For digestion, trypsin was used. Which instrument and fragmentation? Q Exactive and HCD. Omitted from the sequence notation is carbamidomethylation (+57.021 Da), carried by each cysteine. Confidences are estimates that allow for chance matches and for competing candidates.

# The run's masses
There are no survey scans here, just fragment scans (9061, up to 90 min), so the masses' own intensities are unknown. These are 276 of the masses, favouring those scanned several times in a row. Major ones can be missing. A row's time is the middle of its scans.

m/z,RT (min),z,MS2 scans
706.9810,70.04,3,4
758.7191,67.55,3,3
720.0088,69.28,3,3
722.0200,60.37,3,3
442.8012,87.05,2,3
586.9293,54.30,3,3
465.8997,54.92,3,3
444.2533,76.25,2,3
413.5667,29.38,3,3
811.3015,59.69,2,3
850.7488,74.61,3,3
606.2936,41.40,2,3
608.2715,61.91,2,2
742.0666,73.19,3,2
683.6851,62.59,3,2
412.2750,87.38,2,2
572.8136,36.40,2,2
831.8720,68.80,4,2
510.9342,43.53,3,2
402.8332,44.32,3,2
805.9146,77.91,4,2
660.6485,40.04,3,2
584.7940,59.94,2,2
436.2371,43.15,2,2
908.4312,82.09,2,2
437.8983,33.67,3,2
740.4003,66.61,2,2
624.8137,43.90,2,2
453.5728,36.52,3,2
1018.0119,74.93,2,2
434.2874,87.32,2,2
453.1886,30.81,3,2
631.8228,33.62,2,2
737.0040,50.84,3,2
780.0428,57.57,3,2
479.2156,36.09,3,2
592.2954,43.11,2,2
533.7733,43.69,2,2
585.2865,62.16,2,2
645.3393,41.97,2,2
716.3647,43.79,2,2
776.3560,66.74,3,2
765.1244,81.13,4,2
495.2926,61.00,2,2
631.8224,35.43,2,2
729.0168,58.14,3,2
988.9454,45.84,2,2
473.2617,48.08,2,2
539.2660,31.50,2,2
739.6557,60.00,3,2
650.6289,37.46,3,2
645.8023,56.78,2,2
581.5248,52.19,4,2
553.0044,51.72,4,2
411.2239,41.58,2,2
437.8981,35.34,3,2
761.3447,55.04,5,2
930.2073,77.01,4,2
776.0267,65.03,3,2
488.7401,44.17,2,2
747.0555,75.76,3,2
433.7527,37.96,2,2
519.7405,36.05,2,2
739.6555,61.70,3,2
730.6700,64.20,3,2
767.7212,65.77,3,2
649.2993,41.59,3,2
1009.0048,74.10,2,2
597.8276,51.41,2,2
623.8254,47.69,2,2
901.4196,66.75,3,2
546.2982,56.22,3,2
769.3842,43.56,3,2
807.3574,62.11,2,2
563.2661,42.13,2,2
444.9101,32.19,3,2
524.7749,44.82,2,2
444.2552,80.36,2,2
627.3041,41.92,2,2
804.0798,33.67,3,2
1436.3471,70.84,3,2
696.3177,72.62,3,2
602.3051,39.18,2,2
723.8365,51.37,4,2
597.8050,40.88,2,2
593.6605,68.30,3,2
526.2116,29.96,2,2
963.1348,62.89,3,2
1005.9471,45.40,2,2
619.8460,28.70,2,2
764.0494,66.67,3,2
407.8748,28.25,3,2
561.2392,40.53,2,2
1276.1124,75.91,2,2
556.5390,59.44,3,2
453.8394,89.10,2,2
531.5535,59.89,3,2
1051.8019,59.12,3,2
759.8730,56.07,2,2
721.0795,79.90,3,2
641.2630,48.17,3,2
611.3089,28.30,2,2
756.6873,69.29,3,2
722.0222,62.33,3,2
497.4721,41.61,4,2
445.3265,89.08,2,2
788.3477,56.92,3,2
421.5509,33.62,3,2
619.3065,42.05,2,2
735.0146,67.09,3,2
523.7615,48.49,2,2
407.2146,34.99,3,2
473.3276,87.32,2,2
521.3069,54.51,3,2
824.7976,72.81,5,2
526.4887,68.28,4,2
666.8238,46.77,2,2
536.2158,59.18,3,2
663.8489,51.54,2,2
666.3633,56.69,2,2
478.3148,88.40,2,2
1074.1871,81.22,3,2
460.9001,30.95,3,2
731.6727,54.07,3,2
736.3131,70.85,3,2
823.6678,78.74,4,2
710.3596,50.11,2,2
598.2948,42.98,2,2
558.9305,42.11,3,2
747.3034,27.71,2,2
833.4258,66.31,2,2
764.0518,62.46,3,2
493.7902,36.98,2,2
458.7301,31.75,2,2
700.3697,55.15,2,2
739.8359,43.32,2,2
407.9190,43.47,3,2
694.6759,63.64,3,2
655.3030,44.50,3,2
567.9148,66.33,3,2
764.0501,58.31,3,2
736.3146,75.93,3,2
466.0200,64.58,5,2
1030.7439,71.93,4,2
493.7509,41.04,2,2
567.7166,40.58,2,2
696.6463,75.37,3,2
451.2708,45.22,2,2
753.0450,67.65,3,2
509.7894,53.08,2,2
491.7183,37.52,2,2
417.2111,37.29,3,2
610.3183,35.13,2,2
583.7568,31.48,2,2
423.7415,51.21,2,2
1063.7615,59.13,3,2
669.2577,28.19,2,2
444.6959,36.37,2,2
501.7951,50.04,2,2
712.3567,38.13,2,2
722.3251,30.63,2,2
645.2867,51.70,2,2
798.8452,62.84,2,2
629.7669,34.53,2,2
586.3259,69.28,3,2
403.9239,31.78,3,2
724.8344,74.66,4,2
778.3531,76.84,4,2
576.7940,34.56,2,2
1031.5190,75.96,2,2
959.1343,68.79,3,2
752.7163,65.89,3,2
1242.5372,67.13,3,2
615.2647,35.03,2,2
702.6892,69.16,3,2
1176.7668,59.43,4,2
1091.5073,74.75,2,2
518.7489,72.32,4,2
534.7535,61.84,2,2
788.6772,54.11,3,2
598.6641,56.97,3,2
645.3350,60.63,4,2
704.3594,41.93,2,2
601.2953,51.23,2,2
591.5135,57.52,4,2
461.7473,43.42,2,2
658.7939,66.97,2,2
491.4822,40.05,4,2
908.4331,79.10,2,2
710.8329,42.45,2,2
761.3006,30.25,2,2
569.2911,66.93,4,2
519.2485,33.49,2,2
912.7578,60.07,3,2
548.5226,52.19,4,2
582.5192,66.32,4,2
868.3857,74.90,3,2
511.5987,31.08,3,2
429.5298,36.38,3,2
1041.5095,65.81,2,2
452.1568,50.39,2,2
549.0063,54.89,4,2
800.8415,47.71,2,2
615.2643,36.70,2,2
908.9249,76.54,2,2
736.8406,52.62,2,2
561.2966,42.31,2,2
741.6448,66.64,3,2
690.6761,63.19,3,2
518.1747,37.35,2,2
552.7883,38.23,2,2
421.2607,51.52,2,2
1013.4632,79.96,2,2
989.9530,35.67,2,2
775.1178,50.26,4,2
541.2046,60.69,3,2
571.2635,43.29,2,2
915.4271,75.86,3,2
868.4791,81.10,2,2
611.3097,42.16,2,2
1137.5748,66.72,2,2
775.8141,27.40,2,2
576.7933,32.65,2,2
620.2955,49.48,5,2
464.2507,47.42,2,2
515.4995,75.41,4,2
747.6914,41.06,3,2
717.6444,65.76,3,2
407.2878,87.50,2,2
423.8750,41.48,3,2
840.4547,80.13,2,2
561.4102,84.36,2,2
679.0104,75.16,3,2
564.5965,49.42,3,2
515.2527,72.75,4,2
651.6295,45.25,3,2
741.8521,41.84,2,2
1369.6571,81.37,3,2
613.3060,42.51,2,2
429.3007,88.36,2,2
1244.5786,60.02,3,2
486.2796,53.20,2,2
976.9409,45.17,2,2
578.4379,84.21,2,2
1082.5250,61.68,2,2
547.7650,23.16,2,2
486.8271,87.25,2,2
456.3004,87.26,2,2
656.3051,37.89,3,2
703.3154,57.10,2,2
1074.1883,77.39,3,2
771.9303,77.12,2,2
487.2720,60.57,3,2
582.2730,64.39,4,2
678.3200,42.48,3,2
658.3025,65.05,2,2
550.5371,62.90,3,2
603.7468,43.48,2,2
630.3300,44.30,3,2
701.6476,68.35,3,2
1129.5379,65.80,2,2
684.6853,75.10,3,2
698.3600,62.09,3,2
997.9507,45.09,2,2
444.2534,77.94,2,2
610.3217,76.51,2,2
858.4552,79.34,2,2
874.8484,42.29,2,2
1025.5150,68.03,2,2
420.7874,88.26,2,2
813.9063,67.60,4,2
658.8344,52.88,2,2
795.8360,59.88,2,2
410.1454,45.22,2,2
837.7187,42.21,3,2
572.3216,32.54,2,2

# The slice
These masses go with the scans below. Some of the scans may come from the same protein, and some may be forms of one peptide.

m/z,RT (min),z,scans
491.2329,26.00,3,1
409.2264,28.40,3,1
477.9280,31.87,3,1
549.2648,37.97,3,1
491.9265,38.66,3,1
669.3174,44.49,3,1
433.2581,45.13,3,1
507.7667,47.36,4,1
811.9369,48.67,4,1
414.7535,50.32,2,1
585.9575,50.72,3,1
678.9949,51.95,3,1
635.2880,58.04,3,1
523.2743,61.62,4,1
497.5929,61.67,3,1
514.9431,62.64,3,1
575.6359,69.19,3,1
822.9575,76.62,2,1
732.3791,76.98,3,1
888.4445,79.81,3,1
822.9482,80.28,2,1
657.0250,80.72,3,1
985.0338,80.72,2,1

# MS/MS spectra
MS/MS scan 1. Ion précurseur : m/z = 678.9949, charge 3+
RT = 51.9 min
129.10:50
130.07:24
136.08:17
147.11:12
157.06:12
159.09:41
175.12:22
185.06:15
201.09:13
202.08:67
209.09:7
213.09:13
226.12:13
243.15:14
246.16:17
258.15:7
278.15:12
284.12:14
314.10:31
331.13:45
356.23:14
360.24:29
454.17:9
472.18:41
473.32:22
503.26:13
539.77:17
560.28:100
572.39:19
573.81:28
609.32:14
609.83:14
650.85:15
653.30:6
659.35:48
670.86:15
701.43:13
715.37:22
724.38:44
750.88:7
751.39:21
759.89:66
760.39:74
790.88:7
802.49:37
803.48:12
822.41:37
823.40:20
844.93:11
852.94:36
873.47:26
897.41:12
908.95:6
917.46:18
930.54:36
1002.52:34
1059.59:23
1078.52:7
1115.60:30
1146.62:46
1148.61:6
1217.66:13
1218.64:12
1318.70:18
Peptide matches:
- SNEWAETASEQTEVLGKR (prob. 0.99)
Assigned peaks: imm. W at 159.09, y1+ at 175.12, b2-NH3+ at 185.06, int. AE at 201.09, b2+ at 202.08, b3-NH3+ at 314.10, b3+ at 331.13, y3+ at 360.24, y4+ at 473.32, y5+ at 572.39, y10++ at 573.81, y12-H2O++ at 650.85, y6+ at 701.43, y13-H2O++ at 715.37, y13++ at 724.38, y14-H2O++ at 750.88, y14-NH3++ at 751.39, y14++ at 759.89, y14++ 13C at 760.39, y7+ at 802.49, y15++ at 852.94, y16-NH3++ at 908.95, y16++ at 917.46, y8+ at 930.54, y9+ at 1059.59, y10+ at 1146.62, y11+ at 1217.66, y12+ at 1318.70

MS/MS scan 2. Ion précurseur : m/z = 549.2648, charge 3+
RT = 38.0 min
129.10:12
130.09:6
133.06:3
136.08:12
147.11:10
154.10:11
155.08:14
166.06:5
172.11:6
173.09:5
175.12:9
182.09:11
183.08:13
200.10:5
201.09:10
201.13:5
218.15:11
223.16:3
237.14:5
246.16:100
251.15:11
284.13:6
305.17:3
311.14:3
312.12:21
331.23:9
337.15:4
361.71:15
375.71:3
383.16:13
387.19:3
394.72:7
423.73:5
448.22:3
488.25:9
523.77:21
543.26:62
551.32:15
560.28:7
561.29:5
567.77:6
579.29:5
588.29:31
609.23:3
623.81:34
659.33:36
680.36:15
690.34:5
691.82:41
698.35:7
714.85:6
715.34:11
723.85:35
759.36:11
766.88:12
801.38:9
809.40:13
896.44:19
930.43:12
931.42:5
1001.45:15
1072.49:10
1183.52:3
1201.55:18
Peptide matches:
- QAEAAEAERLESDAR (prob. 0.99)
Assigned peaks: a2+ at 172.11, int. AE-CO at 173.09, y1+ at 175.12, b2-H2O+ at 182.09, b2-NH3+ at 183.08, b2+ at 200.10, int. AE at 201.09, y2+ at 246.16, b3-H2O+ at 311.14, b3-NH3+ at 312.12, b4-NH3+ at 383.16, y7++ at 423.73, y4+ at 448.22, y8++ at 488.25, y9++ at 523.77, precursor-H2O+++ at 543.26, y10-H2O++ at 579.29, y10++ at 588.29, y11++ at 623.81, y12++ at 659.33, y6+ at 690.34, b13-H2O++ at 691.82, y13-H2O++ at 714.85, y13++ at 723.85, y14++ at 759.36

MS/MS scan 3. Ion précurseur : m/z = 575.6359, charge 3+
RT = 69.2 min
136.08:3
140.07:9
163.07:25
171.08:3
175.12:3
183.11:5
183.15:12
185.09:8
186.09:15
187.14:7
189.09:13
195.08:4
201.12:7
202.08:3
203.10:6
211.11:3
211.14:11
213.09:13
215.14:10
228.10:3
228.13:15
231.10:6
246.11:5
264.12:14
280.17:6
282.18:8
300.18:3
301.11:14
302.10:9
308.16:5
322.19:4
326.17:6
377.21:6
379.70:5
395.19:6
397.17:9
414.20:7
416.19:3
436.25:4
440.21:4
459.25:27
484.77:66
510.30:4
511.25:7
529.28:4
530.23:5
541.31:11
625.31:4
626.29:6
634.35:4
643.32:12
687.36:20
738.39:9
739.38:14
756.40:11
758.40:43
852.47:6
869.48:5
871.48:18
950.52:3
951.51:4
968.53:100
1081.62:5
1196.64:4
Peptide matches:
- ETLNADIPLAIDHFR (prob. 0.99)
Assigned peaks: y1+ at 175.12, int. IP-CO at 183.15, int. NA at 186.09, int. TL-CO at 187.14, a2+ at 203.10, int. IP at 211.14, b2-H2O+ at 213.09, int. TL at 215.14, int. LN at 228.13, b2+ at 231.10, int. PLA at 282.18, int. NAD at 301.11, y2+ at 322.19, b3-H2O+ at 326.17, y6++ at 379.70, int. LNAD at 414.20, y7++ at 436.25, b4-H2O+ at 440.21, y3+ at 459.25, y8++ at 484.77, b5-H2O+ at 511.25, y9++ at 541.31, y11++ at 634.35, y5+ at 687.36, y6+ at 758.40, y7+ at 871.48, y8-H2O+ at 950.52, y8-NH3+ at 951.51, y8+ at 968.53, y9+ at 1081.62, y10+ at 1196.64

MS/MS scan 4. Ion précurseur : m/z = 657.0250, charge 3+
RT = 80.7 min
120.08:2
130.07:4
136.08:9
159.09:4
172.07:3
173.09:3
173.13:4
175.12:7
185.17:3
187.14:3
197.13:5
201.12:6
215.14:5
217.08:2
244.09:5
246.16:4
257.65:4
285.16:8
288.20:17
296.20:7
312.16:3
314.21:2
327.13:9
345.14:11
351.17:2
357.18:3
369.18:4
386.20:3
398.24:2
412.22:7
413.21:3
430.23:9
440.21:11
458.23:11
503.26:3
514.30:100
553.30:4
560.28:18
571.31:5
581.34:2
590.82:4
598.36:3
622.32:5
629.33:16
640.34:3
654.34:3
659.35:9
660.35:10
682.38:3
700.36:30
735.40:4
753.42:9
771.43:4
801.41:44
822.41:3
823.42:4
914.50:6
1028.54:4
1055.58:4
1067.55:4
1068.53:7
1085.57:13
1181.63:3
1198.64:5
Peptide matches:
- AGDTIITVIGNLTADPELR (prob. 0.99)
Assigned peaks: int. GN at 172.07, int. TA at 173.09, int. TV-CO at 173.13, y1+ at 175.12, int. TI-CO at 187.14, int. TI-H2O at 197.13, int. TV at 201.12, int. TI at 215.14, int. DT at 217.08, b3+ at 244.09, y4++ at 257.65, int. IGN at 285.16, y2+ at 288.20, int. ITV-H2O at 296.20, int. ITV at 314.21, b4-H2O+ at 327.13, b4+ at 345.14, int. GNLT at 386.20, int. IGNL at 398.24, a5+ at 430.23, b5-H2O+ at 440.21, b5+ at 458.23, y4+ at 514.30, b6-H2O+ at 553.30, b6+ at 571.31, y11-H2O++ at 590.82, y5+ at 629.33, b7-H2O+ at 654.34, y6+ at 700.36, b8-H2O+ at 753.42, b8+ at 771.43, y7+ at 801.41, y8+ at 914.50, y9+ at 1028.54, b11+ at 1055.58, y10-H2O+ at 1067.55, y10-NH3+ at 1068.53, y10+ at 1085.57, y11-NH3+ at 1181.63, y11+ at 1198.64

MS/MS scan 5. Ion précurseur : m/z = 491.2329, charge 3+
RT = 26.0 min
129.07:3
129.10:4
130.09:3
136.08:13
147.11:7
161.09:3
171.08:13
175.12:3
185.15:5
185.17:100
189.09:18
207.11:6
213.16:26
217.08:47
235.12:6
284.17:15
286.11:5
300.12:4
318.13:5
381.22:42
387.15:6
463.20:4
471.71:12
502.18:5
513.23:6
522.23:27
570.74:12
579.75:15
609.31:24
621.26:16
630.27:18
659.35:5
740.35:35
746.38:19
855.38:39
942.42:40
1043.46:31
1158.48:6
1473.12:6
Peptide matches:
- VITDTSDMNNPHK (prob. 0.99)
Assigned peaks: y1-H2O+ at 129.10, y1-NH3+ at 130.09, y1+ at 147.11, int. TS-CO at 161.09, int. TS-H2O at 171.08, a2+ at 185.17, int. TS at 189.09, b2+ at 213.16, int. TD at 217.08, int. PH at 235.12, y2+ at 284.17, int. TDT-H2O at 300.12, int. TDT at 318.13, y3+ at 381.22, y8-NH3++ at 463.20, y8++ at 471.71, y9-H2O++ at 513.23, y9++ at 522.23, y10-H2O++ at 570.74, y10++ at 579.75, y5+ at 609.31, y11-H2O++ at 621.26, y11++ at 630.27, y6+ at 740.35, y7+ at 855.38, y8+ at 942.42, y9+ at 1043.46, y10+ at 1158.48

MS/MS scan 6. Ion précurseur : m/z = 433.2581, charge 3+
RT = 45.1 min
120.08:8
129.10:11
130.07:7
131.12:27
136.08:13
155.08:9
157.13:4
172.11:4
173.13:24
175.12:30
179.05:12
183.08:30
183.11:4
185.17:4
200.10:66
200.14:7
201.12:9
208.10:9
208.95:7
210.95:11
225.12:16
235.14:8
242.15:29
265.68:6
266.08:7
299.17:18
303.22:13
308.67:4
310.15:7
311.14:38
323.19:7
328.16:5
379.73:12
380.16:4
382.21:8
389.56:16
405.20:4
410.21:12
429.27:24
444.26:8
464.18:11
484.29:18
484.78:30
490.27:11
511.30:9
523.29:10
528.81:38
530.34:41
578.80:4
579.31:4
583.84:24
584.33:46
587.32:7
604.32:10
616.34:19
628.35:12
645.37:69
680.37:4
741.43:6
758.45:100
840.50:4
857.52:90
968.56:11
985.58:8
Peptide matches:
- IQAQVLDNLKR (prob. 0.99)
Assigned peaks: int. QA-CO at 172.11, y1+ at 175.12, int. QA at 200.10, y3-NH3++ at 200.14, b2-NH3+ at 225.12, b2+ at 242.15, y4++ at 265.68, int. AQV at 299.17, y2+ at 303.22, y5++ at 323.19, y6++ at 379.73, y7++ at 429.27, y8-H2O++ at 484.29, y8-NH3++ at 484.78, b5-NH3+ at 523.29, y9++ at 528.81, y4+ at 530.34, y10-H2O++ at 583.84, y10-NH3++ at 584.33, y5-NH3+ at 628.35, y5+ at 645.37, y6-NH3+ at 741.43, y6+ at 758.45, y7-NH3+ at 840.50, y7+ at 857.52, y8-NH3+ at 968.56, y8+ at 985.58

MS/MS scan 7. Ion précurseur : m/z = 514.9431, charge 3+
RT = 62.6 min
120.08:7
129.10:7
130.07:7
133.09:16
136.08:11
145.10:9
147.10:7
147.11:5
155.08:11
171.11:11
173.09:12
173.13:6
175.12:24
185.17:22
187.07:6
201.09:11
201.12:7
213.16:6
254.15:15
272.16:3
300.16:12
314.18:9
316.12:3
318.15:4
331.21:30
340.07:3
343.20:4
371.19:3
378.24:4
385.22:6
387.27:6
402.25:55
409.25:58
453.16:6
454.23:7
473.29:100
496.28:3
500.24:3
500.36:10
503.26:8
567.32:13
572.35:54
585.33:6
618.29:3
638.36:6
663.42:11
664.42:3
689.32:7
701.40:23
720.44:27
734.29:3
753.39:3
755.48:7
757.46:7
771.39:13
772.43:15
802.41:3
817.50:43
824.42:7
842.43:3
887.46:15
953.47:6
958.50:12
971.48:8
Peptide matches:
- ATVAELADAEVAAGVR (prob. 0.99)
Assigned peaks: a2+ at 145.10, b2-H2O+ at 155.08, int. VA at 171.11, b2+ at 173.09, int. TV-CO at 173.13, y1+ at 175.12, int. AD at 187.07, int. AE at 201.09, int. TV at 201.12, b3-H2O+ at 254.15, b3+ at 272.16, int. VAE at 300.16, int. DAE at 316.12, y3+ at 331.21, b4+ at 343.20, int. LADA at 371.19, y4+ at 402.25, b5-H2O+ at 454.23, y5+ at 473.29, b6-H2O+ at 567.32, y6+ at 572.35, b6+ at 585.33, b7-H2O+ at 638.36, y7+ at 701.40, b8-H2O+ at 753.39, b8+ at 771.39, y8+ at 772.43, b9-H2O+ at 824.42, b9+ at 842.43, y9+ at 887.46, b10-H2O+ at 953.47, y10+ at 958.50, b10+ at 971.48

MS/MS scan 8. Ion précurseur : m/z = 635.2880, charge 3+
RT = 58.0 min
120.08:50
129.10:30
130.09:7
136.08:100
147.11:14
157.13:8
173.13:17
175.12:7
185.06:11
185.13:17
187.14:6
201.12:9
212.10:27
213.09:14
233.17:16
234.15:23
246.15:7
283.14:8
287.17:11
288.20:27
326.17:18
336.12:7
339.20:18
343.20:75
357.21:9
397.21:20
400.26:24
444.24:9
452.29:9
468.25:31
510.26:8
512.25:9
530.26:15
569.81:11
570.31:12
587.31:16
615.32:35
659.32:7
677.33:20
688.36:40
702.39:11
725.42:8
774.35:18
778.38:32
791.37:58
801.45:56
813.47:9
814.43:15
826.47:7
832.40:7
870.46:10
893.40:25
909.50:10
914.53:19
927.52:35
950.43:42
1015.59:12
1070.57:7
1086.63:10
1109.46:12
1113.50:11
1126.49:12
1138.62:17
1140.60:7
Peptide matches:
- KGQESFNYGDYFAYSK (prob. 0.99)
Assigned peaks: imm. F at 120.08, y1-H2O+ at 129.10, y1-NH3+ at 130.09, imm. Y at 136.08, y1+ at 147.11, y2+ at 234.15, int. YGD at 336.12, y3+ at 397.21, y4+ at 468.25, b5-H2O+ at 512.25, b5+ at 530.26, y5+ at 615.32, b6-H2O+ at 659.32, b6+ at 677.33, b7-NH3+ at 774.35, y6+ at 778.38, b7+ at 791.37, y7+ at 893.40, y8+ at 950.43, b10-NH3+ at 1109.46, y9+ at 1113.50, b10+ at 1126.49
Likely also present: IAATILTSPDLR/2 at m/z 635.87, with y1+ at 175.12, b2+ at 185.13, y2+ at 288.20, b4+ at 357.21, y5+ at 587.31, y6+ at 688.36, y7+ at 801.45, y8+ at 914.53, y9+ at 1015.59

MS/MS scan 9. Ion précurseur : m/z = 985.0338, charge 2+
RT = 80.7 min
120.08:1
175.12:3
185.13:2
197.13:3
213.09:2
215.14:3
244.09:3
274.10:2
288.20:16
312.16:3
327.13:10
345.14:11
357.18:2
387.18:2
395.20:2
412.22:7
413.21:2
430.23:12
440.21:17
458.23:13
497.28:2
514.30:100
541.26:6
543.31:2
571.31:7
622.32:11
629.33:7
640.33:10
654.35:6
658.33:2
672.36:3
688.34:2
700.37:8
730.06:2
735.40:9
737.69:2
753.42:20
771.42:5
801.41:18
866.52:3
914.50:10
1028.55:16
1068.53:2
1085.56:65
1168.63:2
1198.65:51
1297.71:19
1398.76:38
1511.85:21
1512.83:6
Same neutral mass as scan 4, at another charge and at about the same time. The peaks in common include that scan's y4+, y5+, y6+, y7+, y8+, y9+, y10+ and y11+.
Peptide matches:
- AGDTIITVIGNLTADPELR (prob. 0.99)
Assigned peaks: y1+ at 175.12, int. TI-H2O at 197.13, int. DP at 213.09, int. TI at 215.14, b3+ at 244.09, int. GDT at 274.10, y2+ at 288.20, b4-H2O+ at 327.13, b4+ at 345.14, a5+ at 430.23, b5-H2O+ at 440.21, b5+ at 458.23, y4+ at 514.30, a6+ at 543.31, b6+ at 571.31, y5+ at 629.33, b7-H2O+ at 654.35, b7+ at 672.36, y6+ at 700.37, b8-H2O+ at 753.42, b8+ at 771.42, y7+ at 801.41, y8+ at 914.50, y9+ at 1028.55, y10-NH3+ at 1068.53, y10+ at 1085.56, y11+ at 1198.65, y12+ at 1297.71, y13+ at 1398.76, y14+ at 1511.85

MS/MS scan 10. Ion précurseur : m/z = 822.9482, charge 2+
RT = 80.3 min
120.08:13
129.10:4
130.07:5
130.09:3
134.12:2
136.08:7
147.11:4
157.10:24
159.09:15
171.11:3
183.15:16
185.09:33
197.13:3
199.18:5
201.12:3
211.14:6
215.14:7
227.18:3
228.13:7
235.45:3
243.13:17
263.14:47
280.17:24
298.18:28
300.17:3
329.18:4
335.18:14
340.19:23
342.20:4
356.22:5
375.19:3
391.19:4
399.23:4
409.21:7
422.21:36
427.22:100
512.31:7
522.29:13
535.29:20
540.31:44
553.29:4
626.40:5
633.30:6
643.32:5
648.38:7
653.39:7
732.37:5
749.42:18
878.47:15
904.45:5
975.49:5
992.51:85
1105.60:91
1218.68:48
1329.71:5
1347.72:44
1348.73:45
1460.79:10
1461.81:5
Peptide matches:
- SPIEIINETLLSGMK (prob. 0.99)
Assigned peaks: y1-H2O+ at 129.10, y1-NH3+ at 130.09, y1+ at 147.11, a2+ at 157.10, int. PI-CO at 183.15, b2+ at 185.09, int. TL-H2O at 197.13, int. II-CO at 199.18, int. LS at 201.12, int. PI at 211.14, int. TL at 215.14, int. II at 227.18, int. IN at 228.13, int. IE at 243.13, b3-H2O+ at 280.17, b3+ at 298.18, y3+ at 335.18, int. PIE at 340.19, int. IEI at 356.22, a4+ at 399.23, b4-H2O+ at 409.21, y4+ at 422.21, b4+ at 427.22, a5+ at 512.31, b5-H2O+ at 522.29, y5+ at 535.29, b5+ at 540.31, y6+ at 648.38, b6+ at 653.39, y7+ at 749.42, y8+ at 878.47, y9+ at 992.51, y10+ at 1105.60, y11+ at 1218.68, y12-H2O+ at 1329.71, y12+ at 1347.72, y12+ 13C at 1348.73

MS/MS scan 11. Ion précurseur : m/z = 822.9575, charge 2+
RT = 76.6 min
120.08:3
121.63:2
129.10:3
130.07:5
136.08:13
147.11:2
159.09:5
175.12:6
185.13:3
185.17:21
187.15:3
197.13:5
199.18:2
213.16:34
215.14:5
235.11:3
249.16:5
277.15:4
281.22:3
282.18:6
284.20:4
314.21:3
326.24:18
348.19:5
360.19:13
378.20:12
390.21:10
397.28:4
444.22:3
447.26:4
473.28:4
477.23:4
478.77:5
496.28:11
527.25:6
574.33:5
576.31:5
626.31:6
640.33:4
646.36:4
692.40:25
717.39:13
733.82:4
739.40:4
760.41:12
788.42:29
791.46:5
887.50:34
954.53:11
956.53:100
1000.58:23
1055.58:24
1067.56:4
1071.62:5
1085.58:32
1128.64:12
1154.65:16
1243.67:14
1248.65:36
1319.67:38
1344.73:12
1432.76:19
Peptide matches:
- IVIAYEPVWAIGTGR (prob. 0.99)
Assigned peaks: imm. Y at 136.08, imm. W at 159.09, y1+ at 175.12, int. IA at 185.13, a2+ at 185.17, int. PV at 197.13, b2+ at 213.16, int. AY at 235.11, int. VIA at 284.20, b3+ at 326.24, int. IAY at 348.19, y4+ at 390.21, b4+ at 397.28, int. VIAY at 447.26, int. IAYE at 477.23, y9++ at 478.77, y6+ at 574.33, y7+ at 760.41, y9+ at 956.53, y10-H2O+ at 1067.56, y10+ at 1085.58, y11+ at 1248.65, y12+ at 1319.67, y13+ at 1432.76

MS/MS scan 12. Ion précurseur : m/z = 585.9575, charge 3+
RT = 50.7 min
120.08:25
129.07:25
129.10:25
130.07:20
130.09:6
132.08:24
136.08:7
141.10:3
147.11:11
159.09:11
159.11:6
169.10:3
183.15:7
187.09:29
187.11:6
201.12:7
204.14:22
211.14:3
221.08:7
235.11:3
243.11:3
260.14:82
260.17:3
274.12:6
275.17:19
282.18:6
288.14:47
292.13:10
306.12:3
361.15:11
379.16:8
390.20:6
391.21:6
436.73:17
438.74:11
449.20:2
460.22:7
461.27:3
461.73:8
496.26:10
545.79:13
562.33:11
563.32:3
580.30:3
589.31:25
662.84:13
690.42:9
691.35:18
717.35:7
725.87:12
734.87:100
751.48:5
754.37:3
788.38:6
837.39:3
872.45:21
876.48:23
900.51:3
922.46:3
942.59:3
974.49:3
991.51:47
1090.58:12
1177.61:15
Peptide matches:
- TWSGFSVDGEKTSVAGK (prob. 0.99)
Assigned peaks: imm. F at 120.08, int. AG at 129.07, y1-H2O+ at 129.10, y1-NH3+ at 130.09, y1+ at 147.11, imm. W at 159.09, y2-NH3+ at 187.11, y2+ at 204.14, int. FS at 235.11, a2+ at 260.14, int. WS at 274.12, y3+ at 275.17, b2+ at 288.14, int. SGF at 292.13, int. SGFS at 379.16, y9++ at 438.74, int. FSVD at 449.20, y5+ at 461.27, y10++ at 496.26, y11++ at 545.79, y6+ at 562.33, y12-H2O++ at 580.30, y12++ at 589.31, y13++ at 662.84, y7+ at 690.42, y15-H2O++ at 725.87, y15++ at 734.87, y9+ at 876.48, y10-NH3+ at 974.49, y10+ at 991.51, y11+ at 1090.58, y12+ at 1177.61

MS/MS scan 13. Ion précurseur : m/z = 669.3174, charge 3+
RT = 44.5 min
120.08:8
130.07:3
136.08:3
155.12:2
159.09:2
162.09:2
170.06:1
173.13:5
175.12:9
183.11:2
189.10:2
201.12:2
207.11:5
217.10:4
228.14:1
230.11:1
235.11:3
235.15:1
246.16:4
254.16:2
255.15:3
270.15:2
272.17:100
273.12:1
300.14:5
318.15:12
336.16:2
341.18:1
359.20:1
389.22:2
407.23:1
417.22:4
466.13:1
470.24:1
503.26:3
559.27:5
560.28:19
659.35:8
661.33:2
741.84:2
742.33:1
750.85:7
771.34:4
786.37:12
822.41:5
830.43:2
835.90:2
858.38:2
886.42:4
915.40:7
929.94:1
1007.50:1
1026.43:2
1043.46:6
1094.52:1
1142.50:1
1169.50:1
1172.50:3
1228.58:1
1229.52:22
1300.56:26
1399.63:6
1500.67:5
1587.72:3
Peptide matches:
- FSTVAGEQGSPDTWRDPR (prob. 0.90)
Assigned peaks: imm. F at 120.08, imm. W at 159.09, int. TV-CO at 173.13, y1+ at 175.12, int. TV-H2O at 183.11, int. TV at 201.12, a2+ at 207.11, b2-H2O+ at 217.10, int. VAG at 228.14, b2+ at 235.11, y2-NH3+ at 255.15, y2+ at 272.17, int. QGS at 273.12, b3-H2O+ at 318.15, b3+ at 336.16, int. STVA at 359.20, b4-H2O+ at 417.22, int. DTWR at 559.27, y13-H2O++ at 741.84, y13-NH3++ at 742.33, y13++ at 750.85, int. PDTWRD at 771.34, y14++ at 786.37, y6+ at 830.43, y15++ at 835.90, y16++ at 886.42, y17++ at 929.94, y13+ at 1500.67

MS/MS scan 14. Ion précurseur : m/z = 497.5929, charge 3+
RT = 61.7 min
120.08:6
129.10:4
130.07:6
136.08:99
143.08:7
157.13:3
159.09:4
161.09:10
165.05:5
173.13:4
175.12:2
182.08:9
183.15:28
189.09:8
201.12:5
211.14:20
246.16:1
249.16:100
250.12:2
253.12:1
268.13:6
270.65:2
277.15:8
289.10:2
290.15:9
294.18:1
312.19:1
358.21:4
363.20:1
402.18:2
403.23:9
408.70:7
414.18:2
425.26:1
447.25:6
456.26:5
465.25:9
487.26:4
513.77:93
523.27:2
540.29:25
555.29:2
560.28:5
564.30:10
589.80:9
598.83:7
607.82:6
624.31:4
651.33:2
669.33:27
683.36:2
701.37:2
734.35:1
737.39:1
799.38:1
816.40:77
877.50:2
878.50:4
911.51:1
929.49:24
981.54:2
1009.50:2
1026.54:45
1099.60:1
Peptide matches:
- YISTPLFEHIRD (prob. 0.99)
Assigned peaks: imm. F at 120.08, imm. Y at 136.08, int. ST-CO at 161.09, int. IS-CO at 173.13, int. PL-CO at 183.15, int. ST at 189.09, int. IS at 201.12, int. PL at 211.14, a2+ at 249.16, y4++ at 270.65, b2+ at 277.15, y2+ at 290.15, int. TPL-H2O at 294.18, int. TPL at 312.19, int. PLF at 358.21, y3+ at 403.23, y6++ at 408.70, int. FEH at 414.18, y7++ at 465.25, int. PLFE at 487.26, y8++ at 513.77, y4+ at 540.29, y9-H2O++ at 555.29, y9++ at 564.30, y10++ at 607.82, int. PLFEH at 624.31, y5-H2O+ at 651.33, y5+ at 669.33, y6-NH3+ at 799.38, y6+ at 816.40, y7+ at 929.49, y8+ at 1026.54

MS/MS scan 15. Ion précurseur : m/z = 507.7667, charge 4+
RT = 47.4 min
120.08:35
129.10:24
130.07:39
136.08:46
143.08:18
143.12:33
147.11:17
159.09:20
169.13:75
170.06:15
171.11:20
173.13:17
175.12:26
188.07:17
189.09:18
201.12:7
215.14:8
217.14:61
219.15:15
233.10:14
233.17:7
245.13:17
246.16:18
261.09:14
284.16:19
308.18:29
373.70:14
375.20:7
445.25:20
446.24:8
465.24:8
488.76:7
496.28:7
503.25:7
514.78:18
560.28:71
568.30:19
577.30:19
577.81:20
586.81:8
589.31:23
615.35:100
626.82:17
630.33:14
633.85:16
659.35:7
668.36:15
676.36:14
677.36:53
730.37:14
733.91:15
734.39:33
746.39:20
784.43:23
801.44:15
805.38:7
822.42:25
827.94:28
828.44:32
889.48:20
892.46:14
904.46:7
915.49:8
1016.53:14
Peptide matches:
- LMESTLSLHTGKDPETIR (prob. 0.99)
Assigned peaks: y1+ at 175.12, a2+ at 217.14, b2+ at 245.13, y5++ at 308.18, y10-H2O++ at 568.30, y10++ at 577.30, y5+ at 615.35, y11++ at 633.85, y12-H2O++ at 668.36, y12++ at 677.36, y6+ at 730.37, y13++ at 733.91, y14++ at 784.43, y15++ at 827.94, y15++ 13C at 828.44, y16++ at 892.46, y8+ at 915.49, y9+ at 1016.53

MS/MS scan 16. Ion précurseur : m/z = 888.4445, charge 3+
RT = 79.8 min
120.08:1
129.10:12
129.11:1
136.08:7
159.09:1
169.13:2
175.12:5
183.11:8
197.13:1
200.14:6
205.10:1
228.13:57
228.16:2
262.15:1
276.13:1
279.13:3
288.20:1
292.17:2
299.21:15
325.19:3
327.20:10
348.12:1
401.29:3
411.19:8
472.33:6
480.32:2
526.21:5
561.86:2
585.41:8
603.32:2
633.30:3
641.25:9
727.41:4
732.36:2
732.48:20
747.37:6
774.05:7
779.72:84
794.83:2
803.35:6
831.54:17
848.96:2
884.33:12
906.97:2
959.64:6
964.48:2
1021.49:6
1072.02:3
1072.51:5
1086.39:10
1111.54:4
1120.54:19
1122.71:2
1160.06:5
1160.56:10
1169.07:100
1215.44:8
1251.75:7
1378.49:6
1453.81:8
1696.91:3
Peptide matches:
- AGVVPPTDDDQDSDEYKVFLALLR (prob. 0.99)
Assigned peaks: imm. F at 120.08, imm. Y at 136.08, int. VP-CO at 169.13, y1+ at 175.12, int. VP at 197.13, a3+ at 200.14, b3+ at 228.13, y4-NH3++ at 228.16, y2+ at 288.20, int. YK at 292.17, a4+ at 299.21, b4+ at 327.20, y3+ at 401.29, int. PPTD at 411.19, y4+ at 472.33, y8++ at 480.32, int. PPTDD at 526.21, y9++ at 561.86, y5+ at 585.41, int. PPTDDD at 641.25, y12++ at 727.41, y6+ at 732.48, y7+ at 831.54, y14++ at 848.96, y8+ at 959.64, y17++ at 1021.49, y18++ at 1072.02, y19-H2O++ at 1111.54, y19++ at 1120.54, y9+ at 1122.71, y20-H2O++ at 1160.06, y20-NH3++ at 1160.56, y20++ at 1169.07, y10+ at 1251.75, y12+ at 1453.81, y14+ at 1696.91

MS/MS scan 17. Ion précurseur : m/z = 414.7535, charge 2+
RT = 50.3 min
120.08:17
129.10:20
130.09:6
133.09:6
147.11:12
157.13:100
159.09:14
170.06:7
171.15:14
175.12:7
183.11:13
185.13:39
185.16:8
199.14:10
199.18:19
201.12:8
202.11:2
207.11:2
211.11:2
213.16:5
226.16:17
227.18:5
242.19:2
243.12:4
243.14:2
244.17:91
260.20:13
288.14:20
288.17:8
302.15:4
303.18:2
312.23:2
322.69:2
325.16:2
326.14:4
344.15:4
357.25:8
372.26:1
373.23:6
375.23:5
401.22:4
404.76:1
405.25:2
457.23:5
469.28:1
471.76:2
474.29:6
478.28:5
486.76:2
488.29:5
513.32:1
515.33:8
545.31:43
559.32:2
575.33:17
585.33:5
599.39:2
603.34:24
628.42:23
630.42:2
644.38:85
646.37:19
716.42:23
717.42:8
Peptide matches:
- AIVGMLPK (prob. 0.99)
Assigned peaks: y1-H2O+ at 129.10, y1-NH3+ at 130.09, y1+ at 147.11, a2+ at 157.13, b2+ at 185.13, int. IV-CO at 185.16, int. IV at 213.16, y2-H2O+ at 226.16, y2+ at 244.17, int. VGM at 288.14, int. GML at 302.15, y6++ at 322.69, y3+ at 357.25, int. IVGM at 401.22, y4+ at 488.29, y5+ at 545.31, y6+ at 644.38
Likely also present: VVLVLAGR/2 at m/z 413.78, with y1+ at 175.12, b2+ at 199.14, y3+ at 303.18, b3+ at 312.23, y5+ at 515.33, y6+ at 628.42

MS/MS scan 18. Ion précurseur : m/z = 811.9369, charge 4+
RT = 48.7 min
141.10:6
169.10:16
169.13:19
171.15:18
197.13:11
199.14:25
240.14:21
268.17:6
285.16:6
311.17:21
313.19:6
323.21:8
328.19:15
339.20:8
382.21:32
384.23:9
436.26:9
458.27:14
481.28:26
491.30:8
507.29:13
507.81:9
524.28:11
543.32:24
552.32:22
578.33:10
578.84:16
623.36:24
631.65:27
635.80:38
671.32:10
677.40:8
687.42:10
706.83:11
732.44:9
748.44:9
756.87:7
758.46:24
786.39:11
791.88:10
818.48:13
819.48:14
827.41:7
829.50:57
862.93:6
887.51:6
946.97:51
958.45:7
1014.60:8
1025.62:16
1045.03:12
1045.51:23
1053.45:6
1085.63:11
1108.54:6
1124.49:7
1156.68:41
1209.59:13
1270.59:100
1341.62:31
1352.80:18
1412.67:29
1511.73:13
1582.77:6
Peptide matches:
- VVEPPKPAPVAAPVPAAAAVAAPQSGDTHMQAAK (prob. 0.99)
Assigned peaks: int. PA-CO at 141.10, int. PA at 169.10, int. PV-CO at 169.13, a2+ at 171.15, int. PV at 197.13, b2+ at 199.14, int. AAP at 240.14, int. APV at 268.17, int. AAAA at 285.16, int. PAAA at 311.17, int. AAAV at 313.19, int. PPK at 323.21, b3+ at 328.19, int. APVA at 339.20, int. PAAAA at 382.21, int. PAPVA at 436.26, b9++ at 458.27, int. PAAAAV at 481.28, int. PPKPA at 491.30, int. PAPVAA at 507.29, b10++ at 507.81, b11++ at 543.32, b12++ at 578.84, y20+++ at 631.65, y12++ at 635.80, y13++ at 671.32, y14++ at 706.83, y7+ at 786.39, y16++ at 791.88, b8+ at 818.48, y17++ at 827.41, y18++ at 862.93, y20++ at 946.97, b10+ at 1014.60, y22++ at 1045.03, b11+ at 1085.63, b12+ at 1156.68, y12+ at 1270.59, y13+ at 1341.62, b14+ at 1352.80, y14+ at 1412.67, y15+ at 1511.73, y16+ at 1582.77

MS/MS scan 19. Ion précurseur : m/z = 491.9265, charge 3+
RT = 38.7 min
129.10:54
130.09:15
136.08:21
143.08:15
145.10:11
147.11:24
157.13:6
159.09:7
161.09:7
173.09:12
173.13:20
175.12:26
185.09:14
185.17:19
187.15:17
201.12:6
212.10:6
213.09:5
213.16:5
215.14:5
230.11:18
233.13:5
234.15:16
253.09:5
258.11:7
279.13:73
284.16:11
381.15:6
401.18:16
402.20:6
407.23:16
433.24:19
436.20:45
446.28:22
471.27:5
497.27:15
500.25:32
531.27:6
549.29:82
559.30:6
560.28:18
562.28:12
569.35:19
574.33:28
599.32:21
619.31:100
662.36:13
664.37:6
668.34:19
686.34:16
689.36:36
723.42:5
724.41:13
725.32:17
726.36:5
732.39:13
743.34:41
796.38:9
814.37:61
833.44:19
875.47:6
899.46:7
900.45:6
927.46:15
Peptide matches:
- REDVVSVDQSAIR (prob. 0.99)
Assigned peaks: y1+ at 175.12, b3+ at 401.18, y4+ at 446.28, b4+ at 500.25, y5+ at 574.33, b5+ at 599.32, b6-H2O+ at 668.34, b6+ at 686.34, y6+ at 689.36, y8+ at 875.47, b8+ at 900.45
Likely also present: EGRPSTDAILTCR/3 at m/z 492.58, with y3+ at 436.20, y4+ at 549.29, b7+ at 743.34, b8+ at 814.37, b9+ at 927.46

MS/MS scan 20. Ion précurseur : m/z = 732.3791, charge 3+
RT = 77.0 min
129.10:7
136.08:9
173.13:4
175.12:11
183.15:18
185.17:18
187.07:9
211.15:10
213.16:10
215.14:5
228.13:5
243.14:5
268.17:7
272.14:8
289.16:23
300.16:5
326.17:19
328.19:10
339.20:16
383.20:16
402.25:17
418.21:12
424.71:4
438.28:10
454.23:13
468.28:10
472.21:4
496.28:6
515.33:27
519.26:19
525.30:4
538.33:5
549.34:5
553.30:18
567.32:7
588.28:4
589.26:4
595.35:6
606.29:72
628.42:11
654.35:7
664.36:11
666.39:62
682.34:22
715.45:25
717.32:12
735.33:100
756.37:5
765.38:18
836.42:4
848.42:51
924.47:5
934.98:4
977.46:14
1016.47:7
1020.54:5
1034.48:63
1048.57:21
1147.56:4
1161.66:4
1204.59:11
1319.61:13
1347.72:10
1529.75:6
Peptide matches:
- VIDPLGAPIDGLGEIESTENR (prob. 0.99)
Assigned peaks: y1+ at 175.12, int. PL-CO at 183.15, a2+ at 185.17, int. GE at 187.07, int. PL at 211.15, b2+ at 213.16, int. EI-CO at 215.14, int. EI at 243.14, int. PLG at 268.17, y2-NH3+ at 272.14, y2+ at 289.16, int. LGE at 300.16, int. IDP at 326.17, b3+ at 328.19, int. PLGA at 339.20, int. DPLG at 383.20, y3+ at 418.21, y7++ at 424.71, int. PIDGL at 496.28, y4+ at 519.26, b5+ at 538.33, int. PLGAPI at 549.34, int. PIDGLG at 553.30, y5-H2O+ at 588.28, y5-NH3+ at 589.26, b6+ at 595.35, y5+ at 606.29, b7+ at 666.39, y6-H2O+ at 717.32, y6+ at 735.33, y14-H2O++ at 756.37, y14++ at 765.38, y7+ at 848.42, y8+ at 977.46, y9-H2O+ at 1016.47, y9+ at 1034.48, b11+ at 1048.57, y10+ at 1147.56, b12+ at 1161.66, y11+ at 1204.59, y12+ at 1319.61, b14+ at 1347.72, y14+ at 1529.75

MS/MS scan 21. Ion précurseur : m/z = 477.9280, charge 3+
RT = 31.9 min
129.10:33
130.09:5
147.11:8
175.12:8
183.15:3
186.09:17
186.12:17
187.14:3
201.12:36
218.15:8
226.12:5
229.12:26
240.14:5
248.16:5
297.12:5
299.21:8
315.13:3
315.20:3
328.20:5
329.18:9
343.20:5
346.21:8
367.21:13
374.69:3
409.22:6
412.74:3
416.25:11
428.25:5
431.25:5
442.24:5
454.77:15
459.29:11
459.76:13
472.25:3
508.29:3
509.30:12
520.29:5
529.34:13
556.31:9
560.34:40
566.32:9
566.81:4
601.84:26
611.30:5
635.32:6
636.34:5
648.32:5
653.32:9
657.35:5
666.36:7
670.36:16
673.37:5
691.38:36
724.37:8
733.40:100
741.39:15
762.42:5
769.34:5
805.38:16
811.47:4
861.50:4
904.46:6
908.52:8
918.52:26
Peptide matches:
- KAVEQNAMTLQAK (prob. 0.99)
Assigned peaks: y1-H2O+ at 129.10, y1-NH3+ at 130.09, y1+ at 147.11, y2-NH3+ at 201.12, y2+ at 218.15, b3+ at 299.21, y3-H2O+ at 328.20, y3-NH3+ at 329.18, int. TLQ at 343.20, y3+ at 346.21, b4+ at 428.25, y4+ at 459.29, precursor-NH3+++ at 472.25, b5+ at 556.31, y5+ at 560.34, b6-NH3+ at 653.32, b6+ at 670.36, y6-H2O+ at 673.37, y6+ at 691.38, b7-NH3+ at 724.37, b7+ at 741.39, y7+ at 762.42

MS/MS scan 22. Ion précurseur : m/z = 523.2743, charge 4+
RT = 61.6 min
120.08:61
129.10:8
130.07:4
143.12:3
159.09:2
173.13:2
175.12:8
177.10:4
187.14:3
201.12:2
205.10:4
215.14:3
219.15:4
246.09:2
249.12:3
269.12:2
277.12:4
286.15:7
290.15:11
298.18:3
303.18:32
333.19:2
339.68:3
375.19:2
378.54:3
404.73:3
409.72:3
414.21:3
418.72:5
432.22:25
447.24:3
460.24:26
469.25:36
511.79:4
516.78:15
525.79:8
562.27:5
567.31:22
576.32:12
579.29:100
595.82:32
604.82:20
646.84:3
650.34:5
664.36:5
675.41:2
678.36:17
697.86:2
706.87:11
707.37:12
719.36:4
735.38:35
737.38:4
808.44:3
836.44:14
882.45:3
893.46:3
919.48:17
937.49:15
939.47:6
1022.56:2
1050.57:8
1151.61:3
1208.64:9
Peptide matches:
- AVHRGESVTITGFGVFEQR (prob. 0.99)
Assigned peaks: imm. F at 120.08, a2+ at 143.12, int. VT-CO at 173.13, y1+ at 175.12, int. GF-CO at 177.10, int. TI-CO at 187.14, int. VT at 201.12, int. GF at 205.10, int. TI at 215.14, int. FE-CO at 249.12, int. FE at 277.12, y2-NH3+ at 286.15, y4++ at 290.15, y2+ at 303.18, y5++ at 339.68, b8-H2O++ at 409.72, y3-H2O+ at 414.21, b8++ at 418.72, y3+ at 432.22, b9-H2O++ at 460.24, b9++ at 469.25, b10-H2O++ at 516.78, b10++ at 525.79, y4-NH3+ at 562.27, b11-H2O++ at 567.31, b11++ at 576.32, y4+ at 579.29, b12-H2O++ at 595.82, b12++ at 604.82, b6+ at 650.34, y5+ at 678.36, b14-H2O++ at 697.86, b14++ at 706.87, b14++ 13C at 707.37, b7-H2O+ at 719.36, y6+ at 735.38, b7+ at 737.38, a8+ at 808.44, b8+ at 836.44, y7+ at 882.45, b9-H2O+ at 919.48, b9+ at 937.49, y8+ at 939.47, b10+ at 1050.57, b11+ at 1151.61, b12+ at 1208.64

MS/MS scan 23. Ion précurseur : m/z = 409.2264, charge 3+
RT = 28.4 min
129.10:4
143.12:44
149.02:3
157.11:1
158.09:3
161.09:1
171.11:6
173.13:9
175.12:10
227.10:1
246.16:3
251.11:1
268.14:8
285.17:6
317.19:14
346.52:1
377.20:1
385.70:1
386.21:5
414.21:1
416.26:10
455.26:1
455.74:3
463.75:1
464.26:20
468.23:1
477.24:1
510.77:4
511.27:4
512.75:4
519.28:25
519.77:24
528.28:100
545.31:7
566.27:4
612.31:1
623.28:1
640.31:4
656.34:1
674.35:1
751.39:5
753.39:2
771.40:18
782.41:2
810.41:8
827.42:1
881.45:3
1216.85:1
Peptide matches:
- GLQRPEEVAAR (prob. 0.99)
Assigned peaks: a2+ at 143.12, y1-H2O+ at 157.11, y1-NH3+ at 158.09, b2+ at 171.11, y1+ at 175.12, int. PE at 227.10, y2+ at 246.16, int. QR at 285.17, y3+ at 317.19, y7-H2O++ at 377.20, y7++ at 386.21, y4+ at 416.26, y8-NH3++ at 455.74, y8++ at 464.26, int. QRPE at 511.27, y9-H2O++ at 519.28, y9-NH3++ at 519.77, y9++ at 528.28, y5+ at 545.31, y6-H2O+ at 656.34, y6+ at 674.35, y7-H2O+ at 753.39, y7+ at 771.40, a7+ at 782.41, b7+ at 810.41

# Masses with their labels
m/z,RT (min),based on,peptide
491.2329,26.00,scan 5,VITDTSDMNNPHK
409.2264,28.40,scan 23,GLQRPEEVAAR
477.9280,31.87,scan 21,KAVEQNAMTLQAK
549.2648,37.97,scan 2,QAEAAEAERLESDAR
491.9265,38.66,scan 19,REDVVSVDQSAIR
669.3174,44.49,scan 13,FSTVAGEQGSPDTWRDPR
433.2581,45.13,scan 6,IQAQVLDNLKR
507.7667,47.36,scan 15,LMESTLSLHTGKDPETIR
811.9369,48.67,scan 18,VVEPPKPAPVAAPVPAAAAVAAPQSGDTHMQAAK
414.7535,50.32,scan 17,AIVGMLPK
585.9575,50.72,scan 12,TWSGFSVDGEKTSVAGK
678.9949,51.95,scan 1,SNEWAETASEQTEVLGKR
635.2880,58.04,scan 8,KGQESFNYGDYFAYSK
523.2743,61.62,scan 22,AVHRGESVTITGFGVFEQR
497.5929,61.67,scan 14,YISTPLFEHIRD
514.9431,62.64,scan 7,ATVAELADAEVAAGVR
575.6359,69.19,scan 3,ETLNADIPLAIDHFR
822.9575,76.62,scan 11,IVIAYEPVWAIGTGR
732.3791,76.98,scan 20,VIDPLGAPIDGLGEIESTENR
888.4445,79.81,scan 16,AGVVPPTDDDQDSDEYKVFLALLR
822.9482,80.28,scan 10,SPIEIINETLLSGMK
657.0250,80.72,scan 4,AGDTIITVIGNLTADPELR
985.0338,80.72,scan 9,AGDTIITVIGNLTADPELR